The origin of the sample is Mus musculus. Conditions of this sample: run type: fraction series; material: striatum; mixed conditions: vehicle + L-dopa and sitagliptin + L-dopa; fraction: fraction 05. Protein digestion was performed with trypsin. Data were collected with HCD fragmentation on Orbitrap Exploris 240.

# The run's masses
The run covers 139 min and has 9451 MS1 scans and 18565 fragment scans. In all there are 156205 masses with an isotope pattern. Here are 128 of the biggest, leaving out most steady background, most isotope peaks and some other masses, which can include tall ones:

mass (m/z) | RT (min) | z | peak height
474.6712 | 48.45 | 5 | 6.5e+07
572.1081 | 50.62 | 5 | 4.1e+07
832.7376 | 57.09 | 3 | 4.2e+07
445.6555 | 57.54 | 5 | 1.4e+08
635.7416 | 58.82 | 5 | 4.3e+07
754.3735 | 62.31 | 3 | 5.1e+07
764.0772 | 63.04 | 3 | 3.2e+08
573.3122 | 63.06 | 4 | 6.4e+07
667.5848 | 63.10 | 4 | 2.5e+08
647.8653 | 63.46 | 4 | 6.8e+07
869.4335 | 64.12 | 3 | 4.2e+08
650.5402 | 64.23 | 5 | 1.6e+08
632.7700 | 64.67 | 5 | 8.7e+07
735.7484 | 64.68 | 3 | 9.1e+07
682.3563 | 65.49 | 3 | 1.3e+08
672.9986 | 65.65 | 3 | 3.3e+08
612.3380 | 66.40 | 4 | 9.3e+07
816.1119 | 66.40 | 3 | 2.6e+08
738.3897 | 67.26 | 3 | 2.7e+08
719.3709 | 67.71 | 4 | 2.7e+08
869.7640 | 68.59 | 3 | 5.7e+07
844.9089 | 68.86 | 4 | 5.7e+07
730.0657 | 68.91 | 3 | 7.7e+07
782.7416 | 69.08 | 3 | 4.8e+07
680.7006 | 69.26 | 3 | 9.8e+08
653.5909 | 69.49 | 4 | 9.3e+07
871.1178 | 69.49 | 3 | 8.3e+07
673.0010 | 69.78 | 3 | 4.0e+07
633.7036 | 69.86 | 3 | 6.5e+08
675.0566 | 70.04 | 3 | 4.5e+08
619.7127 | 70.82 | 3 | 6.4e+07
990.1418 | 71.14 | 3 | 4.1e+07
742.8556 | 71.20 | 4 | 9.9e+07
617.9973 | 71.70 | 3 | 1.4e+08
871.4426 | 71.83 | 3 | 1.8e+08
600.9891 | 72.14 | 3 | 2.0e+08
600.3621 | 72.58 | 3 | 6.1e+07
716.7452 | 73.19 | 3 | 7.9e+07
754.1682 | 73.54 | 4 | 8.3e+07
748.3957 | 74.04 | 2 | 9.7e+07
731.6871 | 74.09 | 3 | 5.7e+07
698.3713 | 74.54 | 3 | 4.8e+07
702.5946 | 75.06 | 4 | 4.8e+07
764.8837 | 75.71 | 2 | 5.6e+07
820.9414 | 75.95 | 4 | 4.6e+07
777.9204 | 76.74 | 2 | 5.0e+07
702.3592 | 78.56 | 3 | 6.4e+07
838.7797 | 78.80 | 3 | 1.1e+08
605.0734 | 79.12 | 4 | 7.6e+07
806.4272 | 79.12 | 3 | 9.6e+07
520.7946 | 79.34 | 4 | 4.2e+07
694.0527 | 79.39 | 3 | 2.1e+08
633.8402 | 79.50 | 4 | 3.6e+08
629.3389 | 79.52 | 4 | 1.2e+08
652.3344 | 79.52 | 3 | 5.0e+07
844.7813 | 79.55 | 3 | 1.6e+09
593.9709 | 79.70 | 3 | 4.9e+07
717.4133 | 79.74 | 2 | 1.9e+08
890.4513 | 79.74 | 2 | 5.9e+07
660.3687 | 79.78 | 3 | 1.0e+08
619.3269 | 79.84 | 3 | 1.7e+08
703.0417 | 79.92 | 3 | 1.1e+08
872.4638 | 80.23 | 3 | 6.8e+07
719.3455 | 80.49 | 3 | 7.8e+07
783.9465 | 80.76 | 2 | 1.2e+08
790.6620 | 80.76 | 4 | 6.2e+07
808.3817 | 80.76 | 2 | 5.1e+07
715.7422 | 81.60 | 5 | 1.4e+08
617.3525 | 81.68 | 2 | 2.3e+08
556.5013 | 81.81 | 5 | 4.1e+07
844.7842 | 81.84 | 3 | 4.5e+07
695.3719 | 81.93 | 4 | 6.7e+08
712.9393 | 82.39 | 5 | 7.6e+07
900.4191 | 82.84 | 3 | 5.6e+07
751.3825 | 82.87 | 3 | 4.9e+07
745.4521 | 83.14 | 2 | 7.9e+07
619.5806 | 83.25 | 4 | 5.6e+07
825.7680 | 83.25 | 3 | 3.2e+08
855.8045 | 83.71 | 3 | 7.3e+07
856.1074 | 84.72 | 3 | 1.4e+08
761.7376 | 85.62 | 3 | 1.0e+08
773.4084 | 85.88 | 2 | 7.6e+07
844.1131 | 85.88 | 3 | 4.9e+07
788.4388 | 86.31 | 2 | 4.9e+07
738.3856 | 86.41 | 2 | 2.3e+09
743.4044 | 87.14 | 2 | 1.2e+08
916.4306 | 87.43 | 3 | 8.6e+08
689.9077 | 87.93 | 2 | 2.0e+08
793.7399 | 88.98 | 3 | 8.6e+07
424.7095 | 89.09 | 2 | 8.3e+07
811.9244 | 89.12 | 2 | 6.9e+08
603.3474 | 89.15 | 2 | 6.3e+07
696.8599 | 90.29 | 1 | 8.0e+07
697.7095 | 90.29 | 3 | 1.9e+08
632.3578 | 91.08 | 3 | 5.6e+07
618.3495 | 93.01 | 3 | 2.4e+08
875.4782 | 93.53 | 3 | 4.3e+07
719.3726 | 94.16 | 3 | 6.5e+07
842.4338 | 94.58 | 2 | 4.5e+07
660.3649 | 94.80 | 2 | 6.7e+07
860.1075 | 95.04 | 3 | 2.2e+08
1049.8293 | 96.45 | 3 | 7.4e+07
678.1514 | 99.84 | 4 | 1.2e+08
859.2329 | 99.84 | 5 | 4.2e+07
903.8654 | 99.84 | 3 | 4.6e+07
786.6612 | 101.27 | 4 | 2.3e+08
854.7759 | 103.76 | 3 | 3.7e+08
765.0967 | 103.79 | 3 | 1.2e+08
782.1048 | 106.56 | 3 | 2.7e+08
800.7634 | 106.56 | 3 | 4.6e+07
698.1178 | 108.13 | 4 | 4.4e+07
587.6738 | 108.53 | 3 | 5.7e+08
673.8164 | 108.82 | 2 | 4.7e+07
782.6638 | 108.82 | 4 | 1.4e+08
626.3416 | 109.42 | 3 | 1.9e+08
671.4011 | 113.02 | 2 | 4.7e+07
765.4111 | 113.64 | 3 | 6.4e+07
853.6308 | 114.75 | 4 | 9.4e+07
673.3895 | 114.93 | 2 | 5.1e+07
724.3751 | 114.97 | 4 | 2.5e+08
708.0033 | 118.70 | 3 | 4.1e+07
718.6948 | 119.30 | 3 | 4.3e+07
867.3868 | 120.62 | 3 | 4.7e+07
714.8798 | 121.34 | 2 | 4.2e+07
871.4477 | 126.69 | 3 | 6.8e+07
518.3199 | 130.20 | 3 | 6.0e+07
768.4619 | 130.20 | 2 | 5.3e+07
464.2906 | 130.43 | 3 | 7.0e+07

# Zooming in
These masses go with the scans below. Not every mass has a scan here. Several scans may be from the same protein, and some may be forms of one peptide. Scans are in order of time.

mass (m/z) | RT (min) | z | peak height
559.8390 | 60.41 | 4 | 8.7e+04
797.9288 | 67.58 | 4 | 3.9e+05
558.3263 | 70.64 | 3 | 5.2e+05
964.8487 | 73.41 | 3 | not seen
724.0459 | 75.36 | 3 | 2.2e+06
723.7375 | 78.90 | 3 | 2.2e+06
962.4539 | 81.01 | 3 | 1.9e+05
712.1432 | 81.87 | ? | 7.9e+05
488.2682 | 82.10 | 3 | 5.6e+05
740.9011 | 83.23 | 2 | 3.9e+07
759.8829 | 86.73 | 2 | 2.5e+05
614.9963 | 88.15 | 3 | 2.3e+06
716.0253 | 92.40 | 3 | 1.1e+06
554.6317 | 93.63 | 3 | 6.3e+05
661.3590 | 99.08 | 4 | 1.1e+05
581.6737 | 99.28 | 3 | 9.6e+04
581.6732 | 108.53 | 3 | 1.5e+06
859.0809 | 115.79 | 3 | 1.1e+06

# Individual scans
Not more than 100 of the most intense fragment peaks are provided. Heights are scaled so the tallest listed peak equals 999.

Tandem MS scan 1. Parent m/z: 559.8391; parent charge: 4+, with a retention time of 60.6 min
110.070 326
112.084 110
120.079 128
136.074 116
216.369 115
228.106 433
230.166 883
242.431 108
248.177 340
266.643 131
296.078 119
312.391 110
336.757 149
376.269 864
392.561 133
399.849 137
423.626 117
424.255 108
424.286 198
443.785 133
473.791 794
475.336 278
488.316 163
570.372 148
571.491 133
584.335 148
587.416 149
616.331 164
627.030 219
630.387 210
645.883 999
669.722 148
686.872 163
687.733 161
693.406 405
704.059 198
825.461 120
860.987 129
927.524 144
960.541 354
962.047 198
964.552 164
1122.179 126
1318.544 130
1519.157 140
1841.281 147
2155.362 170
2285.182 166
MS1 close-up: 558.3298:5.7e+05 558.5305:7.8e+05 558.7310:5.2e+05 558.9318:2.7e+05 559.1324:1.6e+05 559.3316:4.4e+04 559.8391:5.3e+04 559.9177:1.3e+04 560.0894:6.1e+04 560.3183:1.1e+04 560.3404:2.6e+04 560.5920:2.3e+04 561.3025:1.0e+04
Peptide matches:
* (tmt)-K(tmt)LFQSLDVSERVK(tmt) (prob. 0.99)
Labelled peaks:
mz,ion
112.084,immonium R-NH3
120.079,immonium F
230.166,cleaved tag
376.269,y1
424.255,y5 2+
424.286,b3 2+
473.791,y6 2+
475.336,y2
488.316,b4 2+
587.416,b1
645.883,b7 2+
686.872,y10-NH3 2+
825.461,y12 2+

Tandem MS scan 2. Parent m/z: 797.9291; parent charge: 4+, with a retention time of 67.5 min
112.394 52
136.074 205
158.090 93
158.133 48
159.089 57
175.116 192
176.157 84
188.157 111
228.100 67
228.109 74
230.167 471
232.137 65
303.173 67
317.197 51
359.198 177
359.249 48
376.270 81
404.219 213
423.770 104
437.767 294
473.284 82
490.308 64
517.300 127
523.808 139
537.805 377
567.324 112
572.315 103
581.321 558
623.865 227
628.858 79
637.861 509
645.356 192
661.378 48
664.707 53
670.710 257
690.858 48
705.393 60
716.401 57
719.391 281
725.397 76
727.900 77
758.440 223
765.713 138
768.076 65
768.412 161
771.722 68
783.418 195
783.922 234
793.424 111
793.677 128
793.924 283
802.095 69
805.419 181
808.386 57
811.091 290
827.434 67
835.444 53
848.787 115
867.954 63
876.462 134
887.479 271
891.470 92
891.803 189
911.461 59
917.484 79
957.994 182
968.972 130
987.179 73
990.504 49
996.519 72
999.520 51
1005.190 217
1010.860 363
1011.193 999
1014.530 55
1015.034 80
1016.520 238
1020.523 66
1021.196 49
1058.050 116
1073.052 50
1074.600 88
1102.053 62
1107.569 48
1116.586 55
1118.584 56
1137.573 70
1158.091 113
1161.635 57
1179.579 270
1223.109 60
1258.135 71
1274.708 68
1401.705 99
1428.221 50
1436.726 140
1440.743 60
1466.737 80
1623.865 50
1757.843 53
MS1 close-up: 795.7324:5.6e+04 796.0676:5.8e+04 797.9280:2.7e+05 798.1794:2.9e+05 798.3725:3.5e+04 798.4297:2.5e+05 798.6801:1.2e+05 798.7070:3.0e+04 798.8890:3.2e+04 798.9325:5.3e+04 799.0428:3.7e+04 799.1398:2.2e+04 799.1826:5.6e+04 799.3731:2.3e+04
Peptide matches:
* (tmt)-SK(tmt)AEAESLYQSK(tmt)YEELQITAGR (prob. 0.99)
Labelled peaks:
mz,ion
136.074,immonium Y
158.090,y1-NH3
175.116,y1
230.167,cleaved tag
232.137,y2
303.173,y3
317.197,b1
404.219,y4
437.767,b4 2+
473.284,b5 2+
517.300,y5
537.805,b6 2+
572.315,b7-H2O 2+
581.321,b7 2+
628.858,b8-H2O 2+
637.861,b8 2+
645.356,y6
670.710,b12 3+
719.391,b9 2+
758.440,y7
768.076,b14 3+
768.412,b14 3+ iso1
783.418,b10 2+
783.922,b10 2+ iso1
793.424,prec-H2O 4+
793.677,prec-NH3 4+
793.924,prec-NH3 4+ iso1
811.091,b15 3+
848.787,b16 3+
867.954,y13-NH3 2+
876.462,y13 2+
887.479,y8
891.470,b17 3+
891.803,b17 3+ iso1
957.994,y14 2+
1014.530,y15 2+
1015.034,y15 2+ iso1
1016.520,y9
1058.050,y16 2+
1074.600,b6
1158.091,y18 2+
1161.635,b7
1179.579,y10
1258.135,y20 2+
1274.708,b8
1623.865,y12

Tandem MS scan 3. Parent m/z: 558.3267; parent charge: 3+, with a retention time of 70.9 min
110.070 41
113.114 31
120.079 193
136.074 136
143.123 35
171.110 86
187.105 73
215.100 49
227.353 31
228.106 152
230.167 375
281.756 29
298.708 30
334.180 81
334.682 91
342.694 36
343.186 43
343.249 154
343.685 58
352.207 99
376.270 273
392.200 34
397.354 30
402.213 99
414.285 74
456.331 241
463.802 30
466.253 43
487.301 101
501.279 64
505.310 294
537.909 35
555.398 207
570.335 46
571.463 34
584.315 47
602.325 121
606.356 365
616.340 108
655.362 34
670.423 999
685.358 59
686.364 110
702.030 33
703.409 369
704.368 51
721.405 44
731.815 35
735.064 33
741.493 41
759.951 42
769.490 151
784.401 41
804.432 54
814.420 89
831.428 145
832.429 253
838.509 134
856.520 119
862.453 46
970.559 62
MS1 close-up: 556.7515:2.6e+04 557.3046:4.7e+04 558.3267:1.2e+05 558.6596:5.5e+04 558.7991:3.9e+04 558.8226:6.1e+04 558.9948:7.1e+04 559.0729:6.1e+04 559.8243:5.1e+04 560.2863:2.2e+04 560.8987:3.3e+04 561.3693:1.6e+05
Peptide matches:
* (tmt)-ILVDVSNPTEK(tmt) (prob. 0.99)
Labelled peaks:
mz,ion
187.105,internal-VS
215.100,internal-VD
230.167,cleaved tag
343.249,b1
352.207,y4 2+
376.270,y1
456.331,b2
487.301,y2-H2O
505.310,y2
555.398,b3
606.356,y3
670.423,b4
703.409,y4
741.493,a5
769.490,b5
838.509,b6-H2O
856.520,b6
970.559,b7

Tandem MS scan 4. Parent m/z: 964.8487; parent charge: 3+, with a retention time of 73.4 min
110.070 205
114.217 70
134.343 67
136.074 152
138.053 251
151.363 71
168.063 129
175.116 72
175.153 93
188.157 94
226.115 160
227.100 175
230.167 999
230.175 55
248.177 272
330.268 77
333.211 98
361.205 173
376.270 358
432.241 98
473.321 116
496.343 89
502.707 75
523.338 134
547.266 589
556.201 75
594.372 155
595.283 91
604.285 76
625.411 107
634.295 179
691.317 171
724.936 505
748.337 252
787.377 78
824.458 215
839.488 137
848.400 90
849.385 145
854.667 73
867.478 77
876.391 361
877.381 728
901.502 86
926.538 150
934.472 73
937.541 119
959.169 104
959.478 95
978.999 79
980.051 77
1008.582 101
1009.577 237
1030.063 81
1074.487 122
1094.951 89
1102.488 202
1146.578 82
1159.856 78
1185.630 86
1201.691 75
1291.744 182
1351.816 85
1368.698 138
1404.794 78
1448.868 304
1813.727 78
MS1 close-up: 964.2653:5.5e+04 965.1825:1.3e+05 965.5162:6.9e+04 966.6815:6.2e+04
Peptide matches:
* (tmt)-MADSGGQ(deam)PQLTQPGK(tmt)LTEAFK(tmt) (prob. 0.90)
* (tmt)-MADSGGQPQ(deam)LTQPGK(tmt)LTEAFK(tmt) (prob. 0.05)
Labelled peaks for the first candidate:
mz,ion
226.115,internal-PQ
227.100,internal-Q(deam)P
230.167,cleaved tag
333.211,a1
361.205,b1
376.270,y1
432.241,b2
523.338,y2
547.266,b3
594.372,y3
625.411,internal-PGK(tmt)L
634.295,b4
691.317,b5
724.936,y9 2+
748.337,b6
824.458,y5
839.488,y11 2+
849.385,a7
877.381,b7
937.541,y6
959.169,prec-NH3 3+
1008.582,y14 2+
1074.487,a9
1102.488,b9
1351.816,y8
1448.868,y9

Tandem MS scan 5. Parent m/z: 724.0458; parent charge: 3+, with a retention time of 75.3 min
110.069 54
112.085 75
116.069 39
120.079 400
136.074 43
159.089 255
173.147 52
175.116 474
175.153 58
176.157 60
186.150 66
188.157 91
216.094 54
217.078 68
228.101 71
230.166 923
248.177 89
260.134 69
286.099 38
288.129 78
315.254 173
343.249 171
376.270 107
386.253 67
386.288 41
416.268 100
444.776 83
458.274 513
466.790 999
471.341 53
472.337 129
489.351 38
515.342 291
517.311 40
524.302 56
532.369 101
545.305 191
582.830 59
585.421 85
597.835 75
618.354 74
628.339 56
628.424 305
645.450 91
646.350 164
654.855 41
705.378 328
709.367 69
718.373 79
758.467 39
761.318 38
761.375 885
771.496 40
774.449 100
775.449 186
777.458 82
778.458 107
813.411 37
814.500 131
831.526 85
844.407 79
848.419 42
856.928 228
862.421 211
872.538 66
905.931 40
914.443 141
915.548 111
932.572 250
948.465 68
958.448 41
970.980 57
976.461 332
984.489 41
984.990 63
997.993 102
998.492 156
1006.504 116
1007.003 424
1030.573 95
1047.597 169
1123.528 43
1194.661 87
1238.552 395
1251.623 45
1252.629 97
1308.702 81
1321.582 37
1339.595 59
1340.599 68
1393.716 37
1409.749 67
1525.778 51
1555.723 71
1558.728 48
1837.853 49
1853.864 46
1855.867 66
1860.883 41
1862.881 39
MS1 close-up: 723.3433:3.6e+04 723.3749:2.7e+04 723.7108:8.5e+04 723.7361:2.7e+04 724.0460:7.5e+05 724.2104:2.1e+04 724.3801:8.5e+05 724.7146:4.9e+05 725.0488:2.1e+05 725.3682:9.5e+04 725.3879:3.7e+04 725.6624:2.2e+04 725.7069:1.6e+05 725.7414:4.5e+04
Peptide matches:
* (tmt)-LDSTDTNFDTWIK(tmt)R (prob. 0.99)
Labelled peaks:
mz,ion
112.085,immonium R-NH3
120.079,immonium F
159.089,immonium W
175.116,y1
216.094,internal-TN
217.078,internal-TD
230.166,cleaved tag
260.134,internal-TW-CO
288.129,internal-TW
315.254,a1
343.249,b1
416.268,y4 2+
458.274,b2
466.790,y5 2+
471.341,internal-IK(tmt)
515.342,y2-NH3
517.311,a3
524.302,y6 2+
532.369,y2
545.305,b3
597.835,y7 2+
618.354,a4
628.339,b4-H2O
628.424,y3-NH3
645.450,y3
646.350,b4
654.855,y8 2+
705.378,y9 2+
718.373,prec-NH3 3+
758.467,internal-TWIK(tmt)
761.375,b5
813.411,y11 2+
814.500,y4-NH3
831.526,y4
844.407,b6-H2O
848.419,y12-NH3 2+
856.928,y12 2+
862.421,b6
905.931,y13-NH3 2+
914.443,y13 2+
915.548,y5-NH3
932.572,y5
948.465,a7
958.448,b7-H2O
976.461,b7
1030.573,y6-NH3
1047.597,y6
1123.528,b8
1194.661,y7
1238.552,b9
1308.702,y8
1321.582,b10-H2O
1339.595,b10
1340.599,b10 iso1
1409.749,y9

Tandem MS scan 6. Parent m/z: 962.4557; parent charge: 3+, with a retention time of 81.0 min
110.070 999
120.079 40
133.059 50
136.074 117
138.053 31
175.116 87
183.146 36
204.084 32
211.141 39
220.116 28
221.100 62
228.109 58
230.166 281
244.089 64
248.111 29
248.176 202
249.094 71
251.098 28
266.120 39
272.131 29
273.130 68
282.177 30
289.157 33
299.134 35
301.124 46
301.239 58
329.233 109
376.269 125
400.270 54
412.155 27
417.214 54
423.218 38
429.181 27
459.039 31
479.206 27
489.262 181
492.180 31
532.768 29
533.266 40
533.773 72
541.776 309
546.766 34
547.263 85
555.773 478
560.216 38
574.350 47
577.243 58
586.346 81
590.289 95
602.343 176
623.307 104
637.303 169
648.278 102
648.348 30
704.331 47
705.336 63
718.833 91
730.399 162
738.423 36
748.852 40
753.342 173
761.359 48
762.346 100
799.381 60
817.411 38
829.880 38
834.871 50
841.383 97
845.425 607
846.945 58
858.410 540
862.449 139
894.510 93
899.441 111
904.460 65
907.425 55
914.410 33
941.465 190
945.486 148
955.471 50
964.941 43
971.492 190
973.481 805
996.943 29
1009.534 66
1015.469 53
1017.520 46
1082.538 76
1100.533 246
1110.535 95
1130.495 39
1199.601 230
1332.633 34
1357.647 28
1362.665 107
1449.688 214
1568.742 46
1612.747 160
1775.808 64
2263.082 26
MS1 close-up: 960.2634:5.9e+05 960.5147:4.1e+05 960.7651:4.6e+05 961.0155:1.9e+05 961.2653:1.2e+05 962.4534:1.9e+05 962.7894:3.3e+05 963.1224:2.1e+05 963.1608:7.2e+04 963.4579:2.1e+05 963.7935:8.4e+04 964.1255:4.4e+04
Peptide matches:
* (tmt)-VC(cam)LQDQHYYSYVELPLAC(cam)QGGR (prob. 0.99)
Labelled peaks:
mz,ion
110.070,immonium H
136.074,immonium Y
175.116,y1
183.146,internal-LP-CO
211.141,internal-LP
230.166,cleaved tag
244.089,internal-QD
251.098,internal-YS
266.120,internal-QH
272.131,y3-NH3
273.130,internal-HY-CO
282.177,internal-PLA
289.157,y3
301.124,internal-HY
301.239,a1
329.233,b1
417.214,y4
429.181,internal-QHY
479.206,internal-SYVE
489.262,b2
546.766,b7-H2O 2+
547.263,b7-NH3 2+
555.773,b7 2+
560.216,y5-NH3
574.350,a3
577.243,y5
602.343,b3
637.303,b8 2+
648.278,y6
718.833,b9 2+
730.399,b4
753.342,b10-H2O 2+
761.359,y7
762.346,b10 2+
834.871,b11-H2O 2+
841.383,y8-NH3
845.425,b5
858.410,y8
945.486,a6
955.471,b6-H2O
971.492,y9
973.481,b6
1082.538,a7
1100.533,y10
1110.535,b7
1199.601,y11
1362.665,y12
1449.688,y13
1612.747,y14
1775.808,y15

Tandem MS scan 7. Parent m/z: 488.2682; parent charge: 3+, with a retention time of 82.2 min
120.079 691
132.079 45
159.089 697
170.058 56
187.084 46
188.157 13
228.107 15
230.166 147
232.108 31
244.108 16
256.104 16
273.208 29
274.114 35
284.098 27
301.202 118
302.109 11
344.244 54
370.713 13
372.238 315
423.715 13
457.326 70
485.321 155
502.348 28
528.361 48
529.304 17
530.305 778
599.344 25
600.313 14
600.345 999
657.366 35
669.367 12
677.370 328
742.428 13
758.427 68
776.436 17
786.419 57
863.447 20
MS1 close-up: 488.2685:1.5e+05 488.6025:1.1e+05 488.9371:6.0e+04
Peptide matches:
* (tmt)-AAIDWFD(-h2o)GK(tmt) (prob. 0.90)
Labelled peaks:
mz,ion
120.079,immonium F
159.089,immonium W
230.166,cleaved tag
273.208,a1
274.114,internal-DW-CO
301.202,b1
302.109,internal-DW
344.244,a2
372.238,b2
423.715,y5-NH3 2+
457.326,a3
485.321,b3
530.305,y3
600.345,b4
677.370,y4
758.427,a5
786.419,b5
863.447,y5

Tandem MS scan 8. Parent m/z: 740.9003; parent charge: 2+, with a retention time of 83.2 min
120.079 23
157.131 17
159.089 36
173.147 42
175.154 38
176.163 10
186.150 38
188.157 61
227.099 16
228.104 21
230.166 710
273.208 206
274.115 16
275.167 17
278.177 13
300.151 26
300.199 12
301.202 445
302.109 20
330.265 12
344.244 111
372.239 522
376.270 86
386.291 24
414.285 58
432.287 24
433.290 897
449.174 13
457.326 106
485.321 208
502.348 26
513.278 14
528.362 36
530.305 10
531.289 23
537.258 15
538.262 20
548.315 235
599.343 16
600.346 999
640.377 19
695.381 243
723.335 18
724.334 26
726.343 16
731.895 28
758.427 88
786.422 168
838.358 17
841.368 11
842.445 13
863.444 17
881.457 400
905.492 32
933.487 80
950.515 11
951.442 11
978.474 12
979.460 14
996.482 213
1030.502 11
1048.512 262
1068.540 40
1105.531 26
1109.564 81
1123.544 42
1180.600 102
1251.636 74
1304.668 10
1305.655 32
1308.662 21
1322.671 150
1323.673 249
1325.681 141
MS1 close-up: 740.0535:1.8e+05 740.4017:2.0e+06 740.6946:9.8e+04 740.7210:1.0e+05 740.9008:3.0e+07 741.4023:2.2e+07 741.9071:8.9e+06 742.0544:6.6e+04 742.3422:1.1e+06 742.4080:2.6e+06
Against scan 7, the neutral mass is about 18.00 Da heavier. Recurring here: scan 7's b1, b2, b3, b4 and b5. Shifted by that mass: scan 7's y3 to 548.315, y4 to 695.381, y5 to 881.457.
Peptide matches:
* (tmt)-AAIDWFDGK(tmt) (prob. 0.98)
Labelled peaks:
mz,ion
120.079,immonium F
159.089,immonium W
230.166,cleaved tag
273.208,a1
274.115,internal-DW-CO
300.151,internal-AID
301.202,b1
302.109,internal-DW
344.244,a2
372.239,b2
376.270,y1
433.290,y2
449.174,internal-DWF
457.326,a3
485.321,b3
530.305,y3-H2O
531.289,y3-NH3
548.315,y3
600.346,b4
695.381,y4
731.895,prec-H2O 2+
758.427,a5
786.422,b5
863.444,y5-H2O
881.457,y5
905.492,a6
933.487,b6
978.474,y6-H2O
979.460,y6-NH3
996.482,y6
1030.502,b7-H2O
1048.512,b7
1105.531,b8
1109.564,y7
1180.600,y8

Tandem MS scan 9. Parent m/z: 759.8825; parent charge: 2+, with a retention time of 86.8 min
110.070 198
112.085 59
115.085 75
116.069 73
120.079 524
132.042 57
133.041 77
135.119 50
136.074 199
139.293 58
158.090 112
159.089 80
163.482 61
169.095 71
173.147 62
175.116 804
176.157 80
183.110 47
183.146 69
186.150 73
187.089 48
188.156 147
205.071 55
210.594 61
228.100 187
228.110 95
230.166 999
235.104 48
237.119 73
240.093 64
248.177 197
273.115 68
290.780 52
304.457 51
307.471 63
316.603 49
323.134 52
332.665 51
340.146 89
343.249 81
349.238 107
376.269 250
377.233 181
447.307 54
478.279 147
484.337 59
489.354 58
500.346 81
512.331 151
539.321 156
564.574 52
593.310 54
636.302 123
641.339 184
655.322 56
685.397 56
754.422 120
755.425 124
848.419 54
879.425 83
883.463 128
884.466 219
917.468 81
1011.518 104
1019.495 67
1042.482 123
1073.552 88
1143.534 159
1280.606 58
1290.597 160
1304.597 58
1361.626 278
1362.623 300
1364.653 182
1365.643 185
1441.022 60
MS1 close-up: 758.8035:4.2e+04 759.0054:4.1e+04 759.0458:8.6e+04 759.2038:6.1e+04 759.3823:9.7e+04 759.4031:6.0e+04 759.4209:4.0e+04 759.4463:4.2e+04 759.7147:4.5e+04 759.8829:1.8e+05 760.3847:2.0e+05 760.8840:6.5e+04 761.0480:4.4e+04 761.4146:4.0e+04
Peptide matches:
* (tmt)-FTYLEQAFDR (prob. 0.99)
Labelled peaks:
mz,ion
112.085,immonium R-NH3
120.079,immonium F
136.074,immonium Y
158.090,y1-NH3
175.116,y1
230.166,cleaved tag
273.115,y2-NH3
349.238,a1
377.233,b1
478.279,b2
636.302,y5
641.339,b3
754.422,b4
883.463,b5
1011.518,b6

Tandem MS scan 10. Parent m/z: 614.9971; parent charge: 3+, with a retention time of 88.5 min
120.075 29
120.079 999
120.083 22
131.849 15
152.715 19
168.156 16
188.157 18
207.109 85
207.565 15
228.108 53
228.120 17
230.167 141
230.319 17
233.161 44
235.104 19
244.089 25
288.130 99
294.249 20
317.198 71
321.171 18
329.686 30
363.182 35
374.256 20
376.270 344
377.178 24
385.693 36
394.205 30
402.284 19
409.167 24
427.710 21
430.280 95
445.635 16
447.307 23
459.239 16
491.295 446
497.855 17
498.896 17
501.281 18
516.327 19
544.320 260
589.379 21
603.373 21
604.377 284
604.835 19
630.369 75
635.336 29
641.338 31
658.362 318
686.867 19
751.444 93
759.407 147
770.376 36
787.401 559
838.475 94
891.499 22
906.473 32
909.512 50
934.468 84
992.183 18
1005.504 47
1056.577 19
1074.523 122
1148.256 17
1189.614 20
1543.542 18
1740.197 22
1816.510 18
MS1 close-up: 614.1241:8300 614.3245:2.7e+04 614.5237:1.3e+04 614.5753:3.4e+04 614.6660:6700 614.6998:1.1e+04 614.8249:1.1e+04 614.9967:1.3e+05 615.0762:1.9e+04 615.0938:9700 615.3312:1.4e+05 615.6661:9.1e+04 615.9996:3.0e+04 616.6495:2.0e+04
Peptide matches:
* (tmt)-SLNNQ(deam)FASFIDK(tmt) (prob. 0.99)
Labelled peaks:
mz,ion
120.079,immonium F
207.109,internal-SF-CO
230.167,cleaved tag
235.104,internal-SF
244.089,internal-NQ(deam)
317.198,b1
376.270,y1
402.284,a2
430.280,b2
491.295,y2
516.327,a3
544.320,b3
604.377,y3
630.369,a4
641.338,b4-NH3
658.362,b4
751.444,y4
759.407,a5
770.376,b5-NH3
787.401,b5
838.475,y5
891.499,y6-H2O
906.473,a6
909.512,y6
934.468,b6
1005.504,b7
1056.577,y7
1074.523,b8-H2O

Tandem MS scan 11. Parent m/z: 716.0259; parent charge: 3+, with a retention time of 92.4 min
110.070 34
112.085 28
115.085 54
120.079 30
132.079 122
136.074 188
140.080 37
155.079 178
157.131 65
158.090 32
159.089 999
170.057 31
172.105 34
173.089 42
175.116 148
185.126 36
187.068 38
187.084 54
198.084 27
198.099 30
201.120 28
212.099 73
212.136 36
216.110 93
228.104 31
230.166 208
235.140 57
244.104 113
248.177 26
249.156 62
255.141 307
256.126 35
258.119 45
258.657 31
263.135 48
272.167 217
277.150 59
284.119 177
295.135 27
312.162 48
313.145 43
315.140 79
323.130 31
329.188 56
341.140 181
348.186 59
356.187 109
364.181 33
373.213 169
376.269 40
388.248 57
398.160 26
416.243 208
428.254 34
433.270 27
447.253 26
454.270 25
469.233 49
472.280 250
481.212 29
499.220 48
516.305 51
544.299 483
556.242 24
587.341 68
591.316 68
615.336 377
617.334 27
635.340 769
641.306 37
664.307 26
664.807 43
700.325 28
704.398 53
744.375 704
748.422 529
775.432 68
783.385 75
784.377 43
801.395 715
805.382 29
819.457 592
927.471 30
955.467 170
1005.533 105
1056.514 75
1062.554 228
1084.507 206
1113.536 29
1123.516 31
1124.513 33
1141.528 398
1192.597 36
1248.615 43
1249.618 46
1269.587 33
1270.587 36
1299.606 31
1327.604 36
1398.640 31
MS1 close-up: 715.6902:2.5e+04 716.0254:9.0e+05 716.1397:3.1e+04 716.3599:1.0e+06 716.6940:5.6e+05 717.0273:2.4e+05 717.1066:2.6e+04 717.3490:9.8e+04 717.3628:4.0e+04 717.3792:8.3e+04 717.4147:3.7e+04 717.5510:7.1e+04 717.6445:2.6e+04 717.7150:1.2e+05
Peptide matches:
* (tmt)-WQAEGPGEGWAIYVTPR (prob. 0.99)
Labelled peaks:
mz,ion
112.085,immonium R-NH3
136.074,immonium Y
155.079,internal-GP
157.131,internal-AI-CO
158.090,y1-NH3
159.089,immonium W
175.116,y1
185.126,internal-AI
187.068,internal-EG
201.120,internal-VT
212.099,internal-GPG
216.110,internal-GW-CO
230.166,cleaved tag
235.140,internal-YV-CO
244.104,internal-GW
249.156,internal-IY-CO
255.141,y2-NH3
258.119,internal-WA
263.135,internal-YV
272.167,y2
277.150,internal-IY
284.119,internal-EGP
315.140,internal-GWA
341.140,internal-EGPG
348.186,internal-AIY
356.187,y3-NH3
364.181,internal-YVT
373.213,y3
388.248,a1
416.243,b1
447.253,internal-AIYV
454.270,y4-H2O
472.280,y4
516.305,a2
544.299,b2
587.341,a3
615.336,b3
617.334,y5-H2O
635.340,y5
744.375,b4
748.422,y6
783.385,b5-H2O
784.377,b5-NH3
801.395,b5
819.457,y7
927.471,a7
955.467,b7
1005.533,y8
1056.514,a8
1062.554,y9
1084.507,b8
1113.536,a9
1123.516,b9-H2O
1124.513,b9-H2O iso1
1141.528,b9
1248.615,y11
1249.618,y11 iso1
1299.606,a10
1327.604,b10
1398.640,b11

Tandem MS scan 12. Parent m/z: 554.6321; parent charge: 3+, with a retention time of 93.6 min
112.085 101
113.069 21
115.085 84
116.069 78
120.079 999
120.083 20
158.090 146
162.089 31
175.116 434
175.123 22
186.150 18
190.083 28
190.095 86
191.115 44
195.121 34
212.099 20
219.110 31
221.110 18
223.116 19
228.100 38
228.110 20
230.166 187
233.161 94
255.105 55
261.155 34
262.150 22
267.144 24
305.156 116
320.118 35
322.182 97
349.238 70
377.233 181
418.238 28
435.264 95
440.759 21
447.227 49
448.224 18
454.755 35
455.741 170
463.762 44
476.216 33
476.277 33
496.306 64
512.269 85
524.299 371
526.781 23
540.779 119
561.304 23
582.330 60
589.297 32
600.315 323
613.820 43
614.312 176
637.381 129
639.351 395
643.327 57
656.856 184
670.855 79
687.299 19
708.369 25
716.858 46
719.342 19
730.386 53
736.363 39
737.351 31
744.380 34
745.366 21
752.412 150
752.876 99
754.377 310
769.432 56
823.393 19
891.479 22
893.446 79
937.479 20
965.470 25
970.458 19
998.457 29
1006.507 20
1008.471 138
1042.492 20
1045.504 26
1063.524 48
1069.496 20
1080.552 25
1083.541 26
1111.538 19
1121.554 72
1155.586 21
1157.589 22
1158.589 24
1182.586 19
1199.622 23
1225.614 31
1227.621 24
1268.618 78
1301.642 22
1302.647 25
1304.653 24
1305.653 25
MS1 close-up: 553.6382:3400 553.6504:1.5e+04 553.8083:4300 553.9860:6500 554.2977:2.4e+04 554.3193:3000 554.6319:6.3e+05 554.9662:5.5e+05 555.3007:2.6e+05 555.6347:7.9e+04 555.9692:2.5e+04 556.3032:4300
Peptide matches:
* (tmt)-FFIDRDGFLFR (prob. 0.50)
* (tmt)-FFLDRDGFLFR (prob. 0.50)
Labelled peaks for the first candidate:
mz,ion
112.085,immonium R-NH3
120.079,immonium F
158.090,y1-NH3
175.116,y1
230.166,cleaved tag
233.161,internal-FI-CO
261.155,internal-FI
305.156,y2-NH3
320.118,internal-DGF
322.182,y2
349.238,a1
377.233,b1
418.238,y3-NH3
435.264,y3
447.227,y7-NH3 2+
454.755,b5 2+
455.741,y7 2+
476.216,internal-RDGF
496.306,a2
512.269,b6 2+
524.299,b2
540.779,b7 2+
582.330,y4
614.312,b8 2+
637.381,b3
639.351,y5
643.327,y10 2+
670.855,b9 2+
736.363,y6-H2O
737.351,y6-NH3
744.380,b10 2+
752.412,b4
754.377,y6
891.479,b5-NH3
893.446,y7-NH3
1006.507,b6-NH3
1008.471,y8-NH3
1063.524,b7-NH3
1080.552,b7
1121.554,y9-NH3
1199.622,a8
1227.621,b8
1268.618,y10-NH3

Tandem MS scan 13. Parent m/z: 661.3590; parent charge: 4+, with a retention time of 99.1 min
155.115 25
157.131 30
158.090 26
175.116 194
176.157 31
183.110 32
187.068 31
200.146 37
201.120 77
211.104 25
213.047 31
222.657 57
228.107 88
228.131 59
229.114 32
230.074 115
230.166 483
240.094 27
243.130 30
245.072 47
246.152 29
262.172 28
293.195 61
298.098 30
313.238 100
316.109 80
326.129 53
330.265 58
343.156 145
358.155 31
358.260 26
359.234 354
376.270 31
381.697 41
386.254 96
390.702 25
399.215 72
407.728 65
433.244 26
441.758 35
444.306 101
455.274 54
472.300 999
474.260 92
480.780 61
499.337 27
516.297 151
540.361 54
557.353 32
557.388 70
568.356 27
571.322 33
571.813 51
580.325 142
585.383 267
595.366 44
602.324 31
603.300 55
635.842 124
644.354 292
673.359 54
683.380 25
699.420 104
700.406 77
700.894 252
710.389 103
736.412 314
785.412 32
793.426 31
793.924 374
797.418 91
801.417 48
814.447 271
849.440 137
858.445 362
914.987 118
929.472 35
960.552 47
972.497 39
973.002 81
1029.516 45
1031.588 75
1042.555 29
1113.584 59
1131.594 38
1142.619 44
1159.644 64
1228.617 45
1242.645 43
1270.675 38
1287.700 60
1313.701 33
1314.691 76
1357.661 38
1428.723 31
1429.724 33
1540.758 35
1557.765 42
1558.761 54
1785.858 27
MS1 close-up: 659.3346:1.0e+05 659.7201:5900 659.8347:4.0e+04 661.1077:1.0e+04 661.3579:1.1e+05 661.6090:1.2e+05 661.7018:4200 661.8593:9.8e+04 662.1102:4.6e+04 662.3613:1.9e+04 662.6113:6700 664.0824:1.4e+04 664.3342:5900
Peptide matches:
* NK(tmt)LNDLEDALQQAK(tmt)EDLAR (prob. 0.99)
Labelled peaks:
mz,ion
158.090,y1-NH3
175.116,y1
187.068,internal-DA
201.120,internal-DL-CO
228.131,internal-LN
229.114,internal-DL
230.074,internal-ND
230.166,cleaved tag
243.130,internal-LE
245.072,internal-ED
246.152,y2
293.195,b3 2+
298.098,internal-EDA-H2O
316.109,internal-EDA
343.156,internal-LND
358.155,internal-DLE
359.234,y3
399.215,b5-NH3 2+
407.728,b5 2+
444.306,a2
455.274,b2-NH3
472.300,b2
474.260,y4
480.780,y6 2+
516.297,y7 2+
557.353,internal-QAK(tmt)
557.388,a3
568.356,b3-NH3
571.322,y8-H2O 2+
571.813,y8-NH3 2+
580.325,y8 2+
585.383,b3
602.324,internal-K(tmt)ED
603.300,y5
635.842,y9-NH3 2+
644.354,y9 2+
673.359,internal-AK(tmt)ED
699.420,b4
700.406,internal-K(tmt)LND
700.894,y10 2+
736.412,y11 2+
785.412,y12-NH3 2+
793.924,y12 2+
797.418,b12-H2O 2+
814.447,b5
849.440,y13-H2O 2+
858.445,y13 2+
914.987,y14 2+
960.552,y6
972.497,y15 2+
973.002,y15 2+ iso1
1029.516,y16 2+
1031.588,y7
1142.619,y8-NH3
1159.644,y8
1270.675,y9-NH3
1287.700,y9

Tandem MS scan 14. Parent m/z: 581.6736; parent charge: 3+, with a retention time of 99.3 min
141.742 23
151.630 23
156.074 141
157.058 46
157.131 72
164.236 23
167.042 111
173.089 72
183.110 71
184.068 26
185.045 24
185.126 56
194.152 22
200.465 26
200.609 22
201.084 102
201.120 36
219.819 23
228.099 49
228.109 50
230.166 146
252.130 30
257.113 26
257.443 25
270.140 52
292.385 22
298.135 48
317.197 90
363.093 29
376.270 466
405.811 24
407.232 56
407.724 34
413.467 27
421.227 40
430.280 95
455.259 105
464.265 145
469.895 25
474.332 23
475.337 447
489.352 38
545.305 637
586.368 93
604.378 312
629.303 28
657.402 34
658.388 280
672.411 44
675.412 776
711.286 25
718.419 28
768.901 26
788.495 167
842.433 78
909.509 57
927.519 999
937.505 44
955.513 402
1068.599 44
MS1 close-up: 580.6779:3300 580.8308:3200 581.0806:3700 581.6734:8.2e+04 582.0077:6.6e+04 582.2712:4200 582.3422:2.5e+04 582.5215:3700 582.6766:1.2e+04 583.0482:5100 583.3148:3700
Peptide matches:
* (tmt)-SLDLDS(-h2o)IIAEVK(tmt) (prob. 0.60)
* (tmt)-SLDLD(-h2o)SIIAEVK(tmt) (prob. 0.30)
Labelled peaks for the first candidate:
mz,ion
157.131,internal-IA-CO
173.089,internal-AE-CO
183.110,internal-S(-h2o)I
185.126,internal-IA
201.084,internal-AE
230.166,cleaved tag
298.135,internal-LDS(-h2o)
317.197,b1
376.270,y1
430.280,b2
475.337,y2
545.305,b3
586.368,y3-H2O
604.378,y3
657.402,y4-H2O
658.388,b4
675.412,y4
788.495,y5
842.433,b6
927.519,a7
937.505,b7-H2O
955.513,b7
1068.599,b8

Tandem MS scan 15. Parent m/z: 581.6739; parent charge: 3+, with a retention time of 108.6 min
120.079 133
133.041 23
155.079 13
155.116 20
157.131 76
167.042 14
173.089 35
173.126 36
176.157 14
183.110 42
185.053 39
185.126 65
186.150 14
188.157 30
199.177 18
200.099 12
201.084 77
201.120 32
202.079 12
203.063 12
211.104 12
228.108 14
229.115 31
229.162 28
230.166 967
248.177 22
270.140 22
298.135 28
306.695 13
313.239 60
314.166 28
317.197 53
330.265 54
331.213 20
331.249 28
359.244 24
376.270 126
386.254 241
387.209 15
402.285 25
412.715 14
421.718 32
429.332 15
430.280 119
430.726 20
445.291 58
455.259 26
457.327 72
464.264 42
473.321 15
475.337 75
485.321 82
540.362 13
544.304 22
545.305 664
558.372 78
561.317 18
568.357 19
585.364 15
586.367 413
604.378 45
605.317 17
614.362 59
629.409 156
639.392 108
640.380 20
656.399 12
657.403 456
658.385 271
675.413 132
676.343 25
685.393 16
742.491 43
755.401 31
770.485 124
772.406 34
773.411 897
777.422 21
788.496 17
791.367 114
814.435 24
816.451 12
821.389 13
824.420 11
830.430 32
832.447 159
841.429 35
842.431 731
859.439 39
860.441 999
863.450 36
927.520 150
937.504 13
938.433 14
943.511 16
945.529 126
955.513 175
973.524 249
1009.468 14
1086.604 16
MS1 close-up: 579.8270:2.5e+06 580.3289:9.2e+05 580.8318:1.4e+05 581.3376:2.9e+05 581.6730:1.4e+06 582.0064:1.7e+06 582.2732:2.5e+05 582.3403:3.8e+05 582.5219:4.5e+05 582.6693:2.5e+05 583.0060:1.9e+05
Peptide matches:
* (tmt)-SLDLDSIIAE(-h2o)VK(tmt) (prob. 0.90)
Labelled peaks:
mz,ion
157.131,internal-IA-CO
173.126,internal-SI-CO
183.110,internal-E(-h2o)V-CO
185.053,internal-DS-H2O
185.126,internal-IA
201.120,internal-SI
203.063,internal-DS
211.104,internal-E(-h2o)V
229.115,internal-LD
230.166,cleaved tag
317.197,b1
359.244,y1-NH3
376.270,y1
402.285,a2
430.280,b2
457.327,y2-H2O
475.337,y2
545.305,b3
568.357,y3-H2O
586.367,y3
639.392,y4-H2O
640.380,b4-H2O
657.403,y4
658.385,b4
755.401,b5-H2O
770.485,y5
773.411,b5
832.447,a6
842.431,b6-H2O
860.441,b6
945.529,a7
955.513,b7-H2O
973.524,b7
1086.604,b8

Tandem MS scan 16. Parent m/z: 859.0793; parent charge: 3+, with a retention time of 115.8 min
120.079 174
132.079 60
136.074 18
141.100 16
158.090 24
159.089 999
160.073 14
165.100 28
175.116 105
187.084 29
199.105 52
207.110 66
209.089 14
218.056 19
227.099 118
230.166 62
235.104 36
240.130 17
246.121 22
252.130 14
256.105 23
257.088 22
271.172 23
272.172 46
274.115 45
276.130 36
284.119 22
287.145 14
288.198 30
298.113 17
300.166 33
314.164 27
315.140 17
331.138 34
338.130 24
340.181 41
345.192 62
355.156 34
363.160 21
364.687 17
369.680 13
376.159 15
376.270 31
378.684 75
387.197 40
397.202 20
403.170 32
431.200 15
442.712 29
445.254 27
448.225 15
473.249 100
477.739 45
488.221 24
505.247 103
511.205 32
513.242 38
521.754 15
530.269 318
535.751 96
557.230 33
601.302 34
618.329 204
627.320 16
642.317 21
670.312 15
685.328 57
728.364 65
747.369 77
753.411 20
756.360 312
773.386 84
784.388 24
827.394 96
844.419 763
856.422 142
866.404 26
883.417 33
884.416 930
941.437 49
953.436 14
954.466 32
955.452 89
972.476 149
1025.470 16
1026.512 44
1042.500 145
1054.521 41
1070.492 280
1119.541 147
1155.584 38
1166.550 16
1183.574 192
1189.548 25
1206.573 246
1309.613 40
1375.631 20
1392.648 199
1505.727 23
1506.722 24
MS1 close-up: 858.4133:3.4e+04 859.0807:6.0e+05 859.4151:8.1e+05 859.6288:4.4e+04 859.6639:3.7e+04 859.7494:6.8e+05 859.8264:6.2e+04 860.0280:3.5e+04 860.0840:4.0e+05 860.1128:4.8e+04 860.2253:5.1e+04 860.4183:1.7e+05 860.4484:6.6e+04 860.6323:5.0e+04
Peptide matches:
* (tmt)-DQGPEQWLWSFQPELGC(cam)LR (prob. 0.99)
Labelled peaks:
mz,ion
120.079,immonium F
158.090,y1-NH3
159.089,immonium W
175.116,y1
199.105,internal-PE-CO
207.110,internal-SF-CO
209.089,internal-PE-H2O
218.056,internal-GC(cam)
227.099,internal-PE
230.166,cleaved tag
235.104,internal-SF
246.121,internal-WS-CO
256.105,internal-WS-H2O
271.172,y2-NH3
272.172,internal-WL-CO
274.115,internal-WS
276.130,internal-FQ
284.119,internal-GPE
287.145,internal-QW-CO
288.198,y2
300.166,internal-WL
315.140,internal-QW
331.138,internal-LGC(cam)
340.181,internal-PEL
345.192,b1
355.156,internal-PEQ
363.160,internal-SFQ
387.197,internal-LWS
397.202,internal-PELG
431.200,y3-NH3
445.254,a2
448.225,y3
473.249,b2
477.739,y8-H2O 2+
488.221,y4-NH3
505.247,y4
513.242,b3-NH3
530.269,b3
557.230,internal-PELGC(cam)
601.302,y5-NH3
618.329,y5
627.320,b4
670.312,internal-PELGC(cam)L
728.364,a5
747.369,y6
756.360,b5
827.394,y7-NH3
844.419,y7
856.422,a6
866.404,b6-H2O
884.416,b6
954.466,y8-H2O
955.452,y8-NH3
972.476,y8
1042.500,a7
1070.492,b7
1119.541,y9
1155.584,a8
1166.550,b8-NH3
1183.574,b8
1189.548,y10-NH3
1206.573,y10
1375.631,y11-NH3
1392.648,y11
1505.727,y12
1506.722,y12 iso1

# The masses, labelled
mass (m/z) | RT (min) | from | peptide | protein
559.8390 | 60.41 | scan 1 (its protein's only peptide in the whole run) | (tmt)-K(tmt)LFQSLDVSERVK(tmt) | Tbck (rests on one peptide)
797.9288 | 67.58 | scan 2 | (tmt)-SK(tmt)AEAESLYQSK(tmt)YEELQITAGR | KRT1 of Homo sapiens (or a close relative), a contaminant
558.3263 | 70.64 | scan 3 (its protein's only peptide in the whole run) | (tmt)-ILVDVSNPTEK(tmt) | Steap3 (rests on one peptide)
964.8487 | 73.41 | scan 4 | (tmt)-MADSGGQ(deam)PQLTQPGK(tmt)LTEAFK(tmt) (site uncertain) | Ndrg2
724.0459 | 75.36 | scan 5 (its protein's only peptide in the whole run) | (tmt)-LDSTDTNFDTWIK(tmt)R | Sugt1 (rests on one peptide)
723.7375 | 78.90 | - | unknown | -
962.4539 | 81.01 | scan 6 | (tmt)-VC(cam)LQDQHYYSYVELPLAC(cam)QGGR | Plxnb1
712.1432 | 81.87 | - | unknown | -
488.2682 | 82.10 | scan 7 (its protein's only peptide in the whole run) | (tmt)-AAIDWFD(-h2o)GK(tmt) | Fus (rests on one peptide)
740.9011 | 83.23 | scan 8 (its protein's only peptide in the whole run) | (tmt)-AAIDWFDGK(tmt) | Fus (rests on one peptide)
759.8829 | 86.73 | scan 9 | (tmt)-FTYLEQAFDR | Kctd8
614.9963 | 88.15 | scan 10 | (tmt)-SLNNQ(deam)FASFIDK(tmt) | KRT1 of Homo sapiens (or a close relative), a contaminant
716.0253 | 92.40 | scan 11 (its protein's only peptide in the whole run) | (tmt)-WQAEGPGEGWAIYVTPR | Tor1aip1 (or a close relative) (rests on one peptide)
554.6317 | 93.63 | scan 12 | (tmt)-FFIDRDGFLFR (I or L uncertain) | Kctd8 (or a close relative)
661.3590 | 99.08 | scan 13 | NK(tmt)LNDLEDALQQAK(tmt)EDLAR | KRT1 of Homo sapiens (or a close relative), a contaminant
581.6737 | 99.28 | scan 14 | (tmt)-SLDLDS(-h2o)IIAEVK(tmt) (site uncertain) | KRT1 of Homo sapiens (or a close relative), a contaminant
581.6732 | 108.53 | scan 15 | (tmt)-SLDLDSIIAE(-h2o)VK(tmt) | KRT1 of Homo sapiens (or a close relative), a contaminant
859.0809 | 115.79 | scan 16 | (tmt)-DQGPEQWLWSFQPELGC(cam)LR | Plxnb1

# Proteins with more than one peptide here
- Scans 2, 10, 13, 14 and 15: 4 peptides of Keratin, type II cytoskeletal 1 (KRT1, P04264, Homo sapiens), a common contaminant. These scans cover residues 186-197, 344-355, 365-386 and 442-460 of its 644 residues. 1 of the peptides could also come from a close relative.
- Scans 6 and 16: 2 peptides of Plexin-B1 (Plxnb1, Q8CJH3). These scans cover residues 251-272 and 517-535 of its 2119 residues.
- Scans 9 and 12: 2 peptides of BTB/POZ domain-containing protein KCTD8 (Kctd8, Q50H33). These scans cover residues 97-107 and 276-285 of its 476 residues. 1 of the peptides could also come from a close relative.